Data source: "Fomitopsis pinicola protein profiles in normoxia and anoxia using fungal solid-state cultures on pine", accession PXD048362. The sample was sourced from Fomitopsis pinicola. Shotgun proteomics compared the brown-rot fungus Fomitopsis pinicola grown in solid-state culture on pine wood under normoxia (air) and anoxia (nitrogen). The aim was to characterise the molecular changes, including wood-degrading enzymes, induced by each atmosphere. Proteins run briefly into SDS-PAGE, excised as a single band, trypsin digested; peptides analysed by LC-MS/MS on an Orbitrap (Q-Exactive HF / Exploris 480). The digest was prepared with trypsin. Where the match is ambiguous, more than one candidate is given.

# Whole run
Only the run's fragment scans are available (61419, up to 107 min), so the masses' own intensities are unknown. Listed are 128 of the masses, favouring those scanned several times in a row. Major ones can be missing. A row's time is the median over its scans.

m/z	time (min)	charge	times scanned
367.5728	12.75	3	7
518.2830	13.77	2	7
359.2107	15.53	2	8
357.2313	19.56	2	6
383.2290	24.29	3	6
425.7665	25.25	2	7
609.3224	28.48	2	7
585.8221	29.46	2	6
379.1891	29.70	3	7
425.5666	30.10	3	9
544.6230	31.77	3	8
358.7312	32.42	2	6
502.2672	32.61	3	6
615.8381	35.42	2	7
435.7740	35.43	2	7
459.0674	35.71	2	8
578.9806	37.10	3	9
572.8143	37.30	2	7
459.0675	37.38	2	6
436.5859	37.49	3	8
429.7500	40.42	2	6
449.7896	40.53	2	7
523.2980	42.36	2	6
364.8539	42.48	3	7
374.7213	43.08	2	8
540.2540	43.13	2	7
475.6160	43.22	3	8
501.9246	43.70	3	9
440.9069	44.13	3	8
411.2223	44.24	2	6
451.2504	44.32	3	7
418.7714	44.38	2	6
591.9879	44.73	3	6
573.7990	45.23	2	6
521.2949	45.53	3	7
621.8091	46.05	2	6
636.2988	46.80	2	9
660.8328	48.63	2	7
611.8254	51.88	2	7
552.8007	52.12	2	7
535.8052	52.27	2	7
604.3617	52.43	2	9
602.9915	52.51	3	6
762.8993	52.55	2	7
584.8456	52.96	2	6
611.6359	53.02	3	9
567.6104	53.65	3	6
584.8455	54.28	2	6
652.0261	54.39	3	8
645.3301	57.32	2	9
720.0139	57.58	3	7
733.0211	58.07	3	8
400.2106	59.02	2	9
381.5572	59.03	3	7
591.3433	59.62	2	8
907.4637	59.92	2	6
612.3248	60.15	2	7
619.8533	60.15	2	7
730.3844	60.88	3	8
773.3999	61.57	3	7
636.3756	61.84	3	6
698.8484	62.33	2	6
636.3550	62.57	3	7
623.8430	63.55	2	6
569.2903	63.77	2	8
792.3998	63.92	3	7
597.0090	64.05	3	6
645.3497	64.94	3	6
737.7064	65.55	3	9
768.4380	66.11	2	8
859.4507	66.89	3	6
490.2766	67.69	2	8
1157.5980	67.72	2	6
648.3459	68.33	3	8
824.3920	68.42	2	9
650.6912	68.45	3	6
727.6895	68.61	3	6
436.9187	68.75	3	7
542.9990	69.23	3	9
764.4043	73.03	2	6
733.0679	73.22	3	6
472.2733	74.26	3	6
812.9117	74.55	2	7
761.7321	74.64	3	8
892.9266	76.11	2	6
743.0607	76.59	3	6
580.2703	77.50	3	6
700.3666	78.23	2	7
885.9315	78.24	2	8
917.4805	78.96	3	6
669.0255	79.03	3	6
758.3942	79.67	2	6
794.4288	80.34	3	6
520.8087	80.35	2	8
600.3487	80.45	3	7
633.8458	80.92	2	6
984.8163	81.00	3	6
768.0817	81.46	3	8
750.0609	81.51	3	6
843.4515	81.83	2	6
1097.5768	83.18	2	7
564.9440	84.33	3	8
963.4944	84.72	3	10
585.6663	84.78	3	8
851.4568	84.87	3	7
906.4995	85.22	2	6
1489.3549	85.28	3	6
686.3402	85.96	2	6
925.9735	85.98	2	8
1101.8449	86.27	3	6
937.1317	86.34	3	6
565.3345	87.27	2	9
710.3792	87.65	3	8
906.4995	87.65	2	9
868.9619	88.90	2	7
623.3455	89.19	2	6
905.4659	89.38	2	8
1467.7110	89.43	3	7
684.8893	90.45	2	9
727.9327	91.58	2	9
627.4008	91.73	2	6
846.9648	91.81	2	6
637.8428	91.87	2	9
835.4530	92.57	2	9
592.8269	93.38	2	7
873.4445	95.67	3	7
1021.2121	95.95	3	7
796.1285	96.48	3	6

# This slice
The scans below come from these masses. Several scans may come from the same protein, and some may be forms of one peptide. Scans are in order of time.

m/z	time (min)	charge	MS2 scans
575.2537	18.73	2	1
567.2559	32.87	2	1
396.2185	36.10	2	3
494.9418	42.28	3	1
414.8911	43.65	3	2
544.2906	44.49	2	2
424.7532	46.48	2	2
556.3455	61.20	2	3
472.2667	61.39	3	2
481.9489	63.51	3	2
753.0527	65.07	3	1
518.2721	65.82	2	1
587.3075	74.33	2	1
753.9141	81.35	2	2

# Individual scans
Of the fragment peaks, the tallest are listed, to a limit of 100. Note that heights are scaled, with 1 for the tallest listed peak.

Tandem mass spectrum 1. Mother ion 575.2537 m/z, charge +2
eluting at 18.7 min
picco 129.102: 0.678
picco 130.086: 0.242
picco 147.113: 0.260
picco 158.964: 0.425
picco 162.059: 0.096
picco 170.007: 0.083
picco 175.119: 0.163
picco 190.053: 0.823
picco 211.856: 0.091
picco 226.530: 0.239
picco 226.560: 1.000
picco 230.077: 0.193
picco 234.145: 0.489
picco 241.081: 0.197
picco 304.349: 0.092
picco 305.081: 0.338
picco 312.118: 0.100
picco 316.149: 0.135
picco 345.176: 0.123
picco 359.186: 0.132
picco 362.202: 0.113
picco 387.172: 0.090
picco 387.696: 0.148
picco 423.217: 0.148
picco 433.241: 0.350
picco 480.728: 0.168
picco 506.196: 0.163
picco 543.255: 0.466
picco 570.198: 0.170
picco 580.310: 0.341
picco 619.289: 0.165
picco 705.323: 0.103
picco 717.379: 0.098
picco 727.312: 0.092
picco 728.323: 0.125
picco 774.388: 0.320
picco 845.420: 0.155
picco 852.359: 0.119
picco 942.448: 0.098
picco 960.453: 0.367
Peak assignments: 147.113 -> y1 | 234.145 -> y2 | 362.202 -> y3 | 433.241 -> y4 | 580.310 -> y5 | 359.186 -> y6²⁺ | 774.388 -> y7 | 387.696 -> y7²⁺ | 845.420 -> y8 | 423.217 -> y8²⁺ | 960.453 -> y9 | 480.728 -> y9²⁺ | 190.053 -> b1 | 305.081 -> b2 | 570.198 -> b5 | 129.102 -> y1-H2O | 130.086 -> y1-NH3 | 345.176 -> y3-NH3 | 942.448 -> y9-H2O | 241.081 -> b2-CH4SO | 312.118 -> b3-CH4SO | 506.196 -> b5-CH4SO | 852.359 -> b8-CH4SO | 162.059 -> a1 | 543.255 -> precursor-CH4SO²⁺
Likeliest peptide: [+42.0106]-M[+15.9949]DAGHFAQSK, probability 0.99
From: Uncharacterized protein (FOMPIDRAFT_1156848, S8FTQ8, Fomitopsis schrenkii)

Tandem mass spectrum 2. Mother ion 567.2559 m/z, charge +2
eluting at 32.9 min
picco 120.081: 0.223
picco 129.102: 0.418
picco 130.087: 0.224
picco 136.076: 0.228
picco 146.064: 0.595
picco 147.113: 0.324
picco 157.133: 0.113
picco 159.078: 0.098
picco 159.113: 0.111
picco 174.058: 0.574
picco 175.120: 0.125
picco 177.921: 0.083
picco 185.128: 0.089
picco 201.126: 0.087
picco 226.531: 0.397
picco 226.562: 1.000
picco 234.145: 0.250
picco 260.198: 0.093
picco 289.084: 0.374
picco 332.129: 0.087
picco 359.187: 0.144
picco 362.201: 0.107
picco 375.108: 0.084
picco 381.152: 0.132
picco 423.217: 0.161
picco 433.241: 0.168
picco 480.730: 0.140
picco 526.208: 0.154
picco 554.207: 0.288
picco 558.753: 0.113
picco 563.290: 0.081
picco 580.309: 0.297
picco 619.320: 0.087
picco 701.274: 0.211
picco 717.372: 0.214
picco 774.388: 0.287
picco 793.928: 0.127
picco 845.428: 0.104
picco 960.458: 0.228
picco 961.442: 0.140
Against scan 1, the neutral mass is about 16.00 Da lighter. The peaks in common include that scan's y4, y5, y6²⁺, y7, y8, y8²⁺, y9 and y9²⁺. Shifted by that mass: scan 1's b1 to 174.058, b2 to 289.084, b5 to 554.207.
Peak assignments: 147.113 -> y1 | 234.145 -> y2 | 362.201 -> y3 | 433.241 -> y4 | 580.309 -> y5 | 717.372 -> y6 | 359.187 -> y6²⁺ | 774.388 -> y7 | 845.428 -> y8 | 423.217 -> y8²⁺ | 960.458 -> y9 | 480.730 -> y9²⁺ | 174.058 -> b1 | 289.084 -> b2 | 554.207 -> b5 | 701.274 -> b6 | 129.102 -> y1-H2O | 130.087 -> y1-NH3 | 563.290 -> y5-NH3 | 146.064 -> a1 | 332.129 -> a3 | 526.208 -> a5 | 558.753 -> precursor-NH3²⁺ | 381.152 -> DAGH internal | 120.081 -> imm(F)
Likeliest peptide: [+42.0106]-MDAGHFAQSK, probability 0.99
From: Uncharacterized protein (FOMPIDRAFT_1156848, S8FTQ8, Fomitopsis schrenkii)

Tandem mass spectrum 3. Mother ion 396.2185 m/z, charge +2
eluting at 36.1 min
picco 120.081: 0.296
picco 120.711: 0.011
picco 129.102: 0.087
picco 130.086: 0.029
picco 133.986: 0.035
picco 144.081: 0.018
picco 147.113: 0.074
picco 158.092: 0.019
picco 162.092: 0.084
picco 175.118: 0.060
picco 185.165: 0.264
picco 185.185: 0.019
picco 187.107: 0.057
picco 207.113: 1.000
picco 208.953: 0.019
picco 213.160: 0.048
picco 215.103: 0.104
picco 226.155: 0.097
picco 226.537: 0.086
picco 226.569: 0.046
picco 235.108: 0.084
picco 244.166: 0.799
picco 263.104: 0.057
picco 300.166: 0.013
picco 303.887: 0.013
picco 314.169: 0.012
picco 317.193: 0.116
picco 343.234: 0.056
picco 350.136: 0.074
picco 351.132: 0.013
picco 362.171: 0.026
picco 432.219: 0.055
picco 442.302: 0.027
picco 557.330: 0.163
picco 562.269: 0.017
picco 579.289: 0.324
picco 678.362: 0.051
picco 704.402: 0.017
Peak assignments: 147.113 -> y1 | 244.166 -> y2 | 343.234 -> y3 | 442.302 -> y4 | 557.330 -> y5 | 704.402 -> y6 | 235.108 -> b2 | 350.136 -> b3 | 129.102 -> y1-H2O | 130.086 -> y1-NH3 | 226.155 -> y2-H2O | 207.113 -> a2 | 187.107 -> DV-CO internal | 215.103 -> DV internal | 263.104 -> FD internal | 314.169 -> DVV internal | 362.171 -> FDV internal | 120.081 -> imm(F)
Likeliest peptide: SFDVVPK, probability 0.99
From: Uncharacterized protein (FOMPIDRAFT_1156848, S8FTQ8, Fomitopsis schrenkii)

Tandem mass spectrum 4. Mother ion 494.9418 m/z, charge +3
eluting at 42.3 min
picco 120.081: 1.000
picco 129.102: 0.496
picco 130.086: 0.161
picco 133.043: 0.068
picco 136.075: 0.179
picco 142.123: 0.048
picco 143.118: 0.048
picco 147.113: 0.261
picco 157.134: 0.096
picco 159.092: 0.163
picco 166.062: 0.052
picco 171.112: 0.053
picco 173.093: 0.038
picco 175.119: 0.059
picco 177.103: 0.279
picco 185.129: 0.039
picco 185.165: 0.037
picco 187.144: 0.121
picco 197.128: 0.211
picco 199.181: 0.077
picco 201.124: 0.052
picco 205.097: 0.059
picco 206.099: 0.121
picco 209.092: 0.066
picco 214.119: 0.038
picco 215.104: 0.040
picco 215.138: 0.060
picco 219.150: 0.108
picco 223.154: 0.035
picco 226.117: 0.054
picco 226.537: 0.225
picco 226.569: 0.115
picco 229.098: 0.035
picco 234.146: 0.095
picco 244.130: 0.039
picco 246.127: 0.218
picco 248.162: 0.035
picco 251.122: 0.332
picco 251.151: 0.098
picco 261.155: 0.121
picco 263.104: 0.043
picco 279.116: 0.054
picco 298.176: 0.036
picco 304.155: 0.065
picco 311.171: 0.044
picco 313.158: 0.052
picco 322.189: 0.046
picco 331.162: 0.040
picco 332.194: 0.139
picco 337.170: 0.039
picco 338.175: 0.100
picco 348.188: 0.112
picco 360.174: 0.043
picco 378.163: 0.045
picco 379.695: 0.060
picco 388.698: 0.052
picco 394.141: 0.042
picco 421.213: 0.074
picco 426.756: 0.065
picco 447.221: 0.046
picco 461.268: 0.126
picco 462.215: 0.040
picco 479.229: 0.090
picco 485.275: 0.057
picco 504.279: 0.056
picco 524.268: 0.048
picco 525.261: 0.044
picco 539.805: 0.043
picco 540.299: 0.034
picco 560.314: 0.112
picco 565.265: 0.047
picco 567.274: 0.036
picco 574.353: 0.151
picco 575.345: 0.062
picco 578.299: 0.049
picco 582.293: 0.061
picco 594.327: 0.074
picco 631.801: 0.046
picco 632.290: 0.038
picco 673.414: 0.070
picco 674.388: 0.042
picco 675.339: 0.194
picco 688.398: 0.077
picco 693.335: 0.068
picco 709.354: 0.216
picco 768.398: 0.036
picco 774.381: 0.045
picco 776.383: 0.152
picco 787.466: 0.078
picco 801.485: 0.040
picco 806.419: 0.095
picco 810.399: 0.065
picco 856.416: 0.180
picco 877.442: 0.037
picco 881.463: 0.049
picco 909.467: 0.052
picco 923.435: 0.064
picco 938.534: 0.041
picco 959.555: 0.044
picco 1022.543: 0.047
Peak assignments: 147.113 -> y1 | 234.146 -> y2 | 348.188 -> y3 | 461.268 -> y4 | 574.353 -> y5 | 673.414 -> y6 | 787.466 -> y8 | 959.555 -> y10 | 524.268 -> b4 | 313.158 -> b5²⁺ | 810.399 -> b8 | 909.467 -> b9 | 1022.543 -> b10 | 129.102 -> y1-H2O | 130.086 -> y1-NH3 | 331.162 -> y3-NH3 | 539.805 -> y11-H2O²⁺ | 540.299 -> y11-NH3²⁺ | 304.155 -> b5-H2O²⁺ | 133.043 -> a1 | 246.127 -> a2 | 881.463 -> a9
Likeliest peptide: C[+57.0215]IIHTAGGVLLNSK, probability 0.99
From: Uncharacterized protein (FOMPIDRAFT_1156848, S8FTQ8, Fomitopsis schrenkii)
Likely also present: MFDVYANK/2 at m/z 494.23, with 261.155 -> y2 | 279.116 -> b2 | 332.194 -> y3 | 394.141 -> b3 | 594.327 -> y5 | 709.354 -> y6 | 856.416 -> y7

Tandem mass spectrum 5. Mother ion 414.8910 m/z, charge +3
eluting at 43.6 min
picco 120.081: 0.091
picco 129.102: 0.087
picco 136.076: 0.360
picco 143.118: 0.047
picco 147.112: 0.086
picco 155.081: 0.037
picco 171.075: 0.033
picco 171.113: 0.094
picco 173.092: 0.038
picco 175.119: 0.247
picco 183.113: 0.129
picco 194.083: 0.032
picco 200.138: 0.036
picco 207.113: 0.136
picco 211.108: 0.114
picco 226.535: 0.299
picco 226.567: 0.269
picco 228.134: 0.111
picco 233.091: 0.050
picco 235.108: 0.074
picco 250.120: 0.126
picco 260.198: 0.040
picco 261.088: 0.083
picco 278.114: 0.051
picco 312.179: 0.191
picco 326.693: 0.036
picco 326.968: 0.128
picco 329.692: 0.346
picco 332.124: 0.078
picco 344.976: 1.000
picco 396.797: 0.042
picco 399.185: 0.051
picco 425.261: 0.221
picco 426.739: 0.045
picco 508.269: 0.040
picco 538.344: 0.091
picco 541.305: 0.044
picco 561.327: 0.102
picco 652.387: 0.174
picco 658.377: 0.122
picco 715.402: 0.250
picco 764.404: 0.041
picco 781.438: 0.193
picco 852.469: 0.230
Peak assignments: 175.119 -> y1 | 312.179 -> y2 | 425.261 -> y3 | 538.344 -> y4 | 652.387 -> y5 | 326.693 -> y5²⁺ | 781.438 -> y6 | 852.469 -> y7 | 426.739 -> y7²⁺ | 508.269 -> y8²⁺ | 228.134 -> b2 | 764.404 -> y6-NH3 | 211.108 -> b2-NH3 | 200.138 -> a2 | 136.076 -> imm(Y)
Likeliest peptide: LNYAENLLHR, probability 0.99
From: Uncharacterized protein (FOMPIDRAFT_1156848, S8FTQ8, Fomitopsis schrenkii)

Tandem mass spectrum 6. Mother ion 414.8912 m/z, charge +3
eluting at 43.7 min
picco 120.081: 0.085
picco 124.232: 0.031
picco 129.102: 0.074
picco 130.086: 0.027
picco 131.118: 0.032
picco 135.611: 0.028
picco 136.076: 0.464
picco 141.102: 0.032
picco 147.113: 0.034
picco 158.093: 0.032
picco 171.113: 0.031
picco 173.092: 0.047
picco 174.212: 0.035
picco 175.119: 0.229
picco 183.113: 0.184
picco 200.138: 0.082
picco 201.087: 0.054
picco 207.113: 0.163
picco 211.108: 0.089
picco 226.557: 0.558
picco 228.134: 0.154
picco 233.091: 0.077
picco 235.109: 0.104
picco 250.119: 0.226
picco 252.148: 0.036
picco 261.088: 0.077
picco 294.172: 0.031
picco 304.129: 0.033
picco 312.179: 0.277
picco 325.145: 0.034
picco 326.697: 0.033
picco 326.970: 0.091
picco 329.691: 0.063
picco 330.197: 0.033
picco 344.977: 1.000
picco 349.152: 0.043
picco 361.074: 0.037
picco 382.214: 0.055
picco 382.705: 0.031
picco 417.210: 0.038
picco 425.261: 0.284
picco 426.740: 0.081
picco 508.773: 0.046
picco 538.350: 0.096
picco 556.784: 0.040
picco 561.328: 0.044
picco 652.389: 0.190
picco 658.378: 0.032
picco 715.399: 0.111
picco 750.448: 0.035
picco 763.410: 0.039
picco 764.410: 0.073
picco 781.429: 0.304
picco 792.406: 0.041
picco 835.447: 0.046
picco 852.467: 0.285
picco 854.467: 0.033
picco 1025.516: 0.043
Same precursor as scan 5 and at about the same time. Recurring here: that scan's y2, y3, y4, y5, y5²⁺, y6, y7 and y7²⁺.
Peak assignments: 175.119 -> y1 | 312.179 -> y2 | 425.261 -> y3 | 538.350 -> y4 | 652.389 -> y5 | 326.697 -> y5²⁺ | 781.429 -> y6 | 852.467 -> y7 | 426.740 -> y7²⁺ | 228.134 -> b2 | 158.093 -> y1-NH3 | 763.410 -> y6-H2O | 764.410 -> y6-NH3 | 382.214 -> y6-H2O²⁺ | 382.705 -> y6-NH3²⁺ | 835.447 -> y7-NH3 | 556.784 -> y9-NH3²⁺ | 211.108 -> b2-NH3 | 200.138 -> a2 | 173.092 -> AE-CO internal | 201.087 -> AE internal | 207.113 -> YA-CO internal | 235.109 -> YA internal | 349.152 -> NYA internal | 136.076 -> imm(Y)
Likeliest peptide: LNYAENLLHR, probability 0.99
From: Uncharacterized protein (FOMPIDRAFT_1156848, S8FTQ8, Fomitopsis schrenkii)

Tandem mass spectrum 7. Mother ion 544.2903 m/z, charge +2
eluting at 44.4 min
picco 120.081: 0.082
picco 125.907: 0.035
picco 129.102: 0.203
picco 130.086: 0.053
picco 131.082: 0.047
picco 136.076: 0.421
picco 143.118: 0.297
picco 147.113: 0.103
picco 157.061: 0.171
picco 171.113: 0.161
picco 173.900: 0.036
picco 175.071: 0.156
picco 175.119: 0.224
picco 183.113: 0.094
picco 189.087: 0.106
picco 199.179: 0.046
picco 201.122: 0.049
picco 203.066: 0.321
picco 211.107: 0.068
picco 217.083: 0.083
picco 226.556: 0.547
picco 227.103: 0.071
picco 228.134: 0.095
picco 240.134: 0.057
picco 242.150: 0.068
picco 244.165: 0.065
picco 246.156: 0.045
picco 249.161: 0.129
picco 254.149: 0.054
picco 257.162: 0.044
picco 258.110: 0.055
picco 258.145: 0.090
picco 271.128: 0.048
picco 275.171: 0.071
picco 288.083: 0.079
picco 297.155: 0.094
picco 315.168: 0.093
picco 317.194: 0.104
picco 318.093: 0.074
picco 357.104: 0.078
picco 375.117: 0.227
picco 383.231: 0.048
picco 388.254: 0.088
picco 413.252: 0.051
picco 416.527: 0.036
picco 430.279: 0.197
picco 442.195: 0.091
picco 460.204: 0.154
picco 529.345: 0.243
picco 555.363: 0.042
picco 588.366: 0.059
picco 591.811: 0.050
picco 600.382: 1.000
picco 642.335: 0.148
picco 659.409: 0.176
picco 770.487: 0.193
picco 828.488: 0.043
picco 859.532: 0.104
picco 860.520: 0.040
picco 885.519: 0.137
Peak assignments: 175.119 -> y1 | 246.156 -> y2 | 317.194 -> y3 | 430.279 -> y4 | 529.345 -> y5 | 600.382 -> y6 | 770.487 -> y8 | 885.519 -> y9 | 203.066 -> b2 | 318.093 -> b3 | 375.117 -> b4 | 413.252 -> y4-NH3 | 357.104 -> b4-H2O | 175.071 -> a2 | 242.150 -> GIA internal | 288.083 -> DDG internal
Likeliest peptide: SDDGIAVIAAR, probability 0.99
From: Uncharacterized protein (FOMPIDRAFT_1156848, S8FTQ8, Fomitopsis schrenkii)

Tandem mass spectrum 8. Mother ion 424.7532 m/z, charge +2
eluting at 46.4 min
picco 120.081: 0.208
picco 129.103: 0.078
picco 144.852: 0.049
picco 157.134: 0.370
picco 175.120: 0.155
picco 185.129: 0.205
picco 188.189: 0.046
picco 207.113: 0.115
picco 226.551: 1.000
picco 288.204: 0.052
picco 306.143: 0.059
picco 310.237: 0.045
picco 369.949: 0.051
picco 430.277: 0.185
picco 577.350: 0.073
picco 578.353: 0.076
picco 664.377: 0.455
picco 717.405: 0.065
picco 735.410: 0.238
Peak assignments: 175.120 -> y1 | 288.204 -> y2 | 430.277 -> y4 | 577.350 -> y5 | 664.377 -> y6 | 735.410 -> y7 | 185.129 -> b2 | 717.405 -> y7-H2O | 157.134 -> a2 | 120.081 -> imm(F)
Likeliest peptide: LASFAALR, probability 0.99
From: Uncharacterized protein (FOMPIDRAFT_1156848, S8FTQ8, Fomitopsis schrenkii)

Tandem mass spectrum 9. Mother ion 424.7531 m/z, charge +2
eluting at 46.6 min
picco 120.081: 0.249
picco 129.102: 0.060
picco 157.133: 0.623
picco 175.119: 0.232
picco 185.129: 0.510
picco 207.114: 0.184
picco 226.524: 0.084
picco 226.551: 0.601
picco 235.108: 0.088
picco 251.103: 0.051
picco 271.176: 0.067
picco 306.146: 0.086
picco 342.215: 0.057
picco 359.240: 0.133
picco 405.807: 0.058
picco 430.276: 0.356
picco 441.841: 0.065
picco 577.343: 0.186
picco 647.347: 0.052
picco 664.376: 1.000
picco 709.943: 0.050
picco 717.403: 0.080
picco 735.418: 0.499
Same precursor as scan 8 and at about the same time. Recurring here: that scan's b2, y1, y4, y5, y6 and y7.
Peak assignments: 175.119 -> y1 | 359.240 -> y3 | 430.276 -> y4 | 577.343 -> y5 | 664.376 -> y6 | 735.418 -> y7 | 185.129 -> b2 | 271.176 -> y2-NH3 | 342.215 -> y3-NH3 | 647.347 -> y6-NH3 | 717.403 -> y7-H2O | 157.133 -> a2 | 207.114 -> SF-CO internal | 235.108 -> SF internal | 306.146 -> ASF internal | 120.081 -> imm(F)
Likeliest peptide: LASFAALR, probability 0.99
From: Uncharacterized protein (FOMPIDRAFT_1156848, S8FTQ8, Fomitopsis schrenkii)

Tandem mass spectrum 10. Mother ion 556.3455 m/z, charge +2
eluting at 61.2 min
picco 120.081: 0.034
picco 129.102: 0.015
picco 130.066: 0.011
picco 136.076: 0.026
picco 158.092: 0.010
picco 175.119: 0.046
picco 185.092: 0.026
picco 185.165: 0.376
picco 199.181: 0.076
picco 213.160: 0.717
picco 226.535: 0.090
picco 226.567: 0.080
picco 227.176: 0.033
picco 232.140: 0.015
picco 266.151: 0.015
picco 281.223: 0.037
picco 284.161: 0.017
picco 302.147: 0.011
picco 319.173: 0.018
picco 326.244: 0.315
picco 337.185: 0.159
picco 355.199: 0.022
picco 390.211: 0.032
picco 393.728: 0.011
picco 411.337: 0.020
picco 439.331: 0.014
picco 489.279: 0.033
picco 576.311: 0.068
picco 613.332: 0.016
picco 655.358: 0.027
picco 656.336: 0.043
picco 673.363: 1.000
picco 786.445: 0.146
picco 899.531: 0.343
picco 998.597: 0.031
Peak assignments: 175.119 -> y1 | 232.140 -> y2 | 319.173 -> y3 | 390.211 -> y4 | 489.279 -> y5 | 576.311 -> y6 | 673.363 -> y7 | 337.185 -> y7²⁺ | 786.445 -> y8 | 393.728 -> y8²⁺ | 899.531 -> y9 | 998.597 -> y10 | 213.160 -> b2 | 326.244 -> b3 | 439.331 -> b4 | 158.092 -> y1-NH3 | 302.147 -> y3-NH3 | 655.358 -> y7-H2O | 656.336 -> y7-NH3 | 185.165 -> a2 | 185.092 -> PS internal | 199.181 -> LL-CO internal | 227.176 -> LL internal | 266.151 -> PSV-H2O internal | 284.161 -> PSV internal | 355.199 -> PSVA internal
Likeliest peptide: IVLLPSVASGR, probability 0.99
From: Uncharacterized protein (FOMPIDRAFT_1156848, S8FTQ8, Fomitopsis schrenkii)

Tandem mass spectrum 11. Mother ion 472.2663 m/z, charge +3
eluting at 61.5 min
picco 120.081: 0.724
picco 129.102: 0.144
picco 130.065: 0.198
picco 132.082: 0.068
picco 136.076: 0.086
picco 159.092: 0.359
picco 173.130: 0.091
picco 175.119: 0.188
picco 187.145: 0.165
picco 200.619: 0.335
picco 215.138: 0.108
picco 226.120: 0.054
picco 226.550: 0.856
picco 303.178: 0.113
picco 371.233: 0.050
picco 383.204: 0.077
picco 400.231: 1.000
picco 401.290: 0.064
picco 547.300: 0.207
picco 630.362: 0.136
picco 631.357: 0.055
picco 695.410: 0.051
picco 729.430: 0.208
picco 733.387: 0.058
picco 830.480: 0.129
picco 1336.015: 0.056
Peak assignments: 175.119 -> y1 | 303.178 -> y3 | 400.231 -> y4 | 200.619 -> y4²⁺ | 547.300 -> y5 | 371.233 -> b3 | 383.204 -> y4-NH3 | 226.120 -> PGA internal | 120.081 -> imm(F) | 159.092 -> imm(W)
Likeliest peptide: IKELPTWFPGAR, probability 0.99
From: Uncharacterized protein (FOMPIDRAFT_1156848, S8FTQ8, Fomitopsis schrenkii)
Likely also present: LTVNDLIR/2 at m/z 472.28, with 215.138 -> b2 | 401.290 -> y3 | 630.362 -> y5 | 729.430 -> y6 | 830.480 -> y7

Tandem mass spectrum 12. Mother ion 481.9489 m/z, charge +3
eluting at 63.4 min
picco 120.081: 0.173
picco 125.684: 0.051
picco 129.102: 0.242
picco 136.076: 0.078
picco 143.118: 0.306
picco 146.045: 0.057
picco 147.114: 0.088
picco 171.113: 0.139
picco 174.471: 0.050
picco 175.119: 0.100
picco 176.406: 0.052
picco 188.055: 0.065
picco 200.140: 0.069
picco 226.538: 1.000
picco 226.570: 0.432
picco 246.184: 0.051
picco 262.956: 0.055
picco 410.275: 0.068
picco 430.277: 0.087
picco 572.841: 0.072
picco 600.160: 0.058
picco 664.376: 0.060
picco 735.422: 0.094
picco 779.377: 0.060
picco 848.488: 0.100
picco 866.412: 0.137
Relative to scan 8, this peptide measures about 595.33 Da heavier. Shared peaks include scan 8's y1, y4, y6 and y7.
Peak assignments: 175.119 -> y1 | 430.277 -> y4 | 664.376 -> y6 | 735.422 -> y7 | 848.488 -> y8 | 572.841 -> y11²⁺ | 171.113 -> b2 | 143.118 -> a2 | 410.275 -> PAKL internal | 120.081 -> imm(F)
Likeliest peptide: GIEPAKLASFAALR, probability 0.99
From: Uncharacterized protein (FOMPIDRAFT_1156848, S8FTQ8, Fomitopsis schrenkii)

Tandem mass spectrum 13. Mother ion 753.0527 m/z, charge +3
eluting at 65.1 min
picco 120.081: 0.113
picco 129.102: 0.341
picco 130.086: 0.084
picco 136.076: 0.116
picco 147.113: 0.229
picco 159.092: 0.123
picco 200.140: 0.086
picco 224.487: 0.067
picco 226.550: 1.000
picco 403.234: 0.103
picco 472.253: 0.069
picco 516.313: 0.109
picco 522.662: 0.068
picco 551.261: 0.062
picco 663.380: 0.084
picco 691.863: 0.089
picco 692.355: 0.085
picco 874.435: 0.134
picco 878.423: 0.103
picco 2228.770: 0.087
Peak assignments: 147.113 -> y1 | 472.253 -> y8²⁺ | 691.863 -> y12²⁺ | 874.435 -> y15²⁺ | 200.140 -> b2 | 129.102 -> y1-H2O | 130.086 -> y1-NH3 | 120.081 -> imm(F) | 136.076 -> imm(Y) | 159.092 -> imm(W)
Likeliest peptide: KAYFTTYPGVWHQGDFIVK, probability 0.90
From: Uncharacterized protein (FOMPIDRAFT_1156848, S8FTQ8, Fomitopsis schrenkii)

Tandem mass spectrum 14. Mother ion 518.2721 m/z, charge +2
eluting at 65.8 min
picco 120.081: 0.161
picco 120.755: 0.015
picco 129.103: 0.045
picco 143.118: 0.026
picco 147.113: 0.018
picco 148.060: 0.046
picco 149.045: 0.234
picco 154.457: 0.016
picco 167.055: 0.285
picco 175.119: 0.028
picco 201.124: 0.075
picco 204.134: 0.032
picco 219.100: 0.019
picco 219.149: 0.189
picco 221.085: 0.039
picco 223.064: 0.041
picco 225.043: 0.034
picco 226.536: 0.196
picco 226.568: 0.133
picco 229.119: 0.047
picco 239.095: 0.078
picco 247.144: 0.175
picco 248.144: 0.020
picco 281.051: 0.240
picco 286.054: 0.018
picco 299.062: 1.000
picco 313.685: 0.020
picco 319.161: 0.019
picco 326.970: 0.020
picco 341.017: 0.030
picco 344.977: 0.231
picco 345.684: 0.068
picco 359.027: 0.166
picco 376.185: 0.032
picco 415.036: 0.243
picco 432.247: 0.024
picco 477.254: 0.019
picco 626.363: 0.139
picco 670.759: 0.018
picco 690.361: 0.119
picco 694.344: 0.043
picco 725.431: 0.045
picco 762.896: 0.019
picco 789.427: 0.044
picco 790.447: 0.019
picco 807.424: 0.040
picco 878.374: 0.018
Peak assignments: 147.113 -> y1 | 204.134 -> y2 | 319.161 -> y3 | 432.247 -> y4 | 694.344 -> y6 | 807.424 -> y7 | 229.119 -> b2 | 129.103 -> y1-H2O | 789.427 -> y7-H2O | 201.124 -> a2 | 120.081 -> imm(F)
Likeliest peptide: VEIFDLDGK, probability 0.90
From: Uncharacterized protein (FOMPIDRAFT_1156848, S8FTQ8, Fomitopsis schrenkii)

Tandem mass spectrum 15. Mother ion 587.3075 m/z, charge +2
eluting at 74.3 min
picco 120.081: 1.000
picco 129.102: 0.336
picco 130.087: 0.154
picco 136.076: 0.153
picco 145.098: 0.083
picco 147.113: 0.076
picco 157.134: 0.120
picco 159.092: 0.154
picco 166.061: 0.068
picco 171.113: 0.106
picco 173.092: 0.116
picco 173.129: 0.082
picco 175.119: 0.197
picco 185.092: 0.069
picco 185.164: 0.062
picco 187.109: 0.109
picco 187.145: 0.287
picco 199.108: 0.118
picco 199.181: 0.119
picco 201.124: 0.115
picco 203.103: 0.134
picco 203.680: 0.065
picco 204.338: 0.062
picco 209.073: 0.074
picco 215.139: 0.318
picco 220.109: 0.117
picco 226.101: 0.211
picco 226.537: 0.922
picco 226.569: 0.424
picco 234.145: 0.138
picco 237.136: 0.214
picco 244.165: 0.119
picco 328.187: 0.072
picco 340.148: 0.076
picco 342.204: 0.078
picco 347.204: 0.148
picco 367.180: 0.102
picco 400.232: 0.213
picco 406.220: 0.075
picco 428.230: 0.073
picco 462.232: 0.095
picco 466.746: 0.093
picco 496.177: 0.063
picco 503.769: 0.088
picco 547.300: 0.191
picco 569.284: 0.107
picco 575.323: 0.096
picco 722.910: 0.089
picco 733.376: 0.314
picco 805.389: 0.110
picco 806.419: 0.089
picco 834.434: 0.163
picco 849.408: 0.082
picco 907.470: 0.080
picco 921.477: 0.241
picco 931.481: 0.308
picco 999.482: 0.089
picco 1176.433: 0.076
Relative to scan 11, the neutral mass is about 241.18 Da lighter. Recurring here: scan 11's y1, y4 and y5.
Peak assignments: 175.119 -> y1 | 400.232 -> y4 | 547.300 -> y5 | 733.376 -> y6 | 834.434 -> y7 | 931.481 -> y8 | 215.139 -> a2 | 120.081 -> imm(F) | 159.092 -> imm(W)
Likeliest peptide: ELPTWFPGAR, probability 0.99
From: Uncharacterized protein (FOMPIDRAFT_1156848, S8FTQ8, Fomitopsis schrenkii)

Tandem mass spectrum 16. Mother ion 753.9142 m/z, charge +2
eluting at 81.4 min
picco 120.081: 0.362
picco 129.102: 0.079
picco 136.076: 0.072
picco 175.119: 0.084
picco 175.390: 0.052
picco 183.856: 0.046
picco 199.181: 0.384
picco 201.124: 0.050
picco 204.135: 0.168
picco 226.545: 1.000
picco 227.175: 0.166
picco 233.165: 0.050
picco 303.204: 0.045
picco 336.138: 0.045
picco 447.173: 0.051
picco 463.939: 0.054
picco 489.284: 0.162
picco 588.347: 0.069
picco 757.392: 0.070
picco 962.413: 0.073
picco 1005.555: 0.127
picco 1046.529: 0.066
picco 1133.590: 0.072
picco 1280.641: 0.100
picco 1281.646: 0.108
Peak assignments: 204.135 -> y2 | 303.204 -> y3 | 489.284 -> y4 | 588.347 -> y5 | 1133.590 -> y10 | 1280.641 -> y11 | 227.175 -> b2 | 129.102 -> y1-H2O | 199.181 -> a2 | 447.173 -> SETE internal | 120.081 -> imm(F) | 1281.646 -> y11 iso1
Likeliest peptide: IIFSETEVVWVGK, probability 0.99
From: Uncharacterized protein (FOMPIDRAFT_1156848, S8FTQ8, Fomitopsis schrenkii)

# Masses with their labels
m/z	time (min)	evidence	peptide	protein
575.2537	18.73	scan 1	[+42.0106]-M[+15.9949]DAGHFAQSK	Uncharacterized protein (S8FTQ8)
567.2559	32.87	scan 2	[+42.0106]-MDAGHFAQSK	Uncharacterized protein (S8FTQ8)
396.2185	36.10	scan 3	SFDVVPK	Uncharacterized protein (S8FTQ8)
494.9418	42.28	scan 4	C[+57.0215]IIHTAGGVLLNSK	Uncharacterized protein (S8FTQ8)
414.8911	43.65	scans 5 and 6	LNYAENLLHR	Uncharacterized protein (S8FTQ8)
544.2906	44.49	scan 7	SDDGIAVIAAR	Uncharacterized protein (S8FTQ8)
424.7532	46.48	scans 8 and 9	LASFAALR	Uncharacterized protein (S8FTQ8)
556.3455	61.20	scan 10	IVLLPSVASGR	Uncharacterized protein (S8FTQ8)
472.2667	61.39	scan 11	IKELPTWFPGAR	Uncharacterized protein (S8FTQ8)
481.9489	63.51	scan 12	GIEPAKLASFAALR	Uncharacterized protein (S8FTQ8)
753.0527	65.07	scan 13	KAYFTTYPGVWHQGDFIVK	Uncharacterized protein (S8FTQ8)
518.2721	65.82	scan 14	VEIFDLDGK	Uncharacterized protein (S8FTQ8)
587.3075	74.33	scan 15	ELPTWFPGAR	Uncharacterized protein (S8FTQ8)
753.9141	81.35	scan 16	IIFSETEVVWVGK	Uncharacterized protein (S8FTQ8)

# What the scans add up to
- Scans 1, 2, 3, 4, 5, 6, 7, 8, 9, 10, 11, 12, 13, 14, 15 and 16: 13 peptides of Uncharacterized protein (FOMPIDRAFT_1156848, S8FTQ8, Fomitopsis schrenkii). These scans cover residues 1-10, 79-111, 193-212, 228-238, 291-304, 384-397, 460-468 and 503-521 of its 678 residues.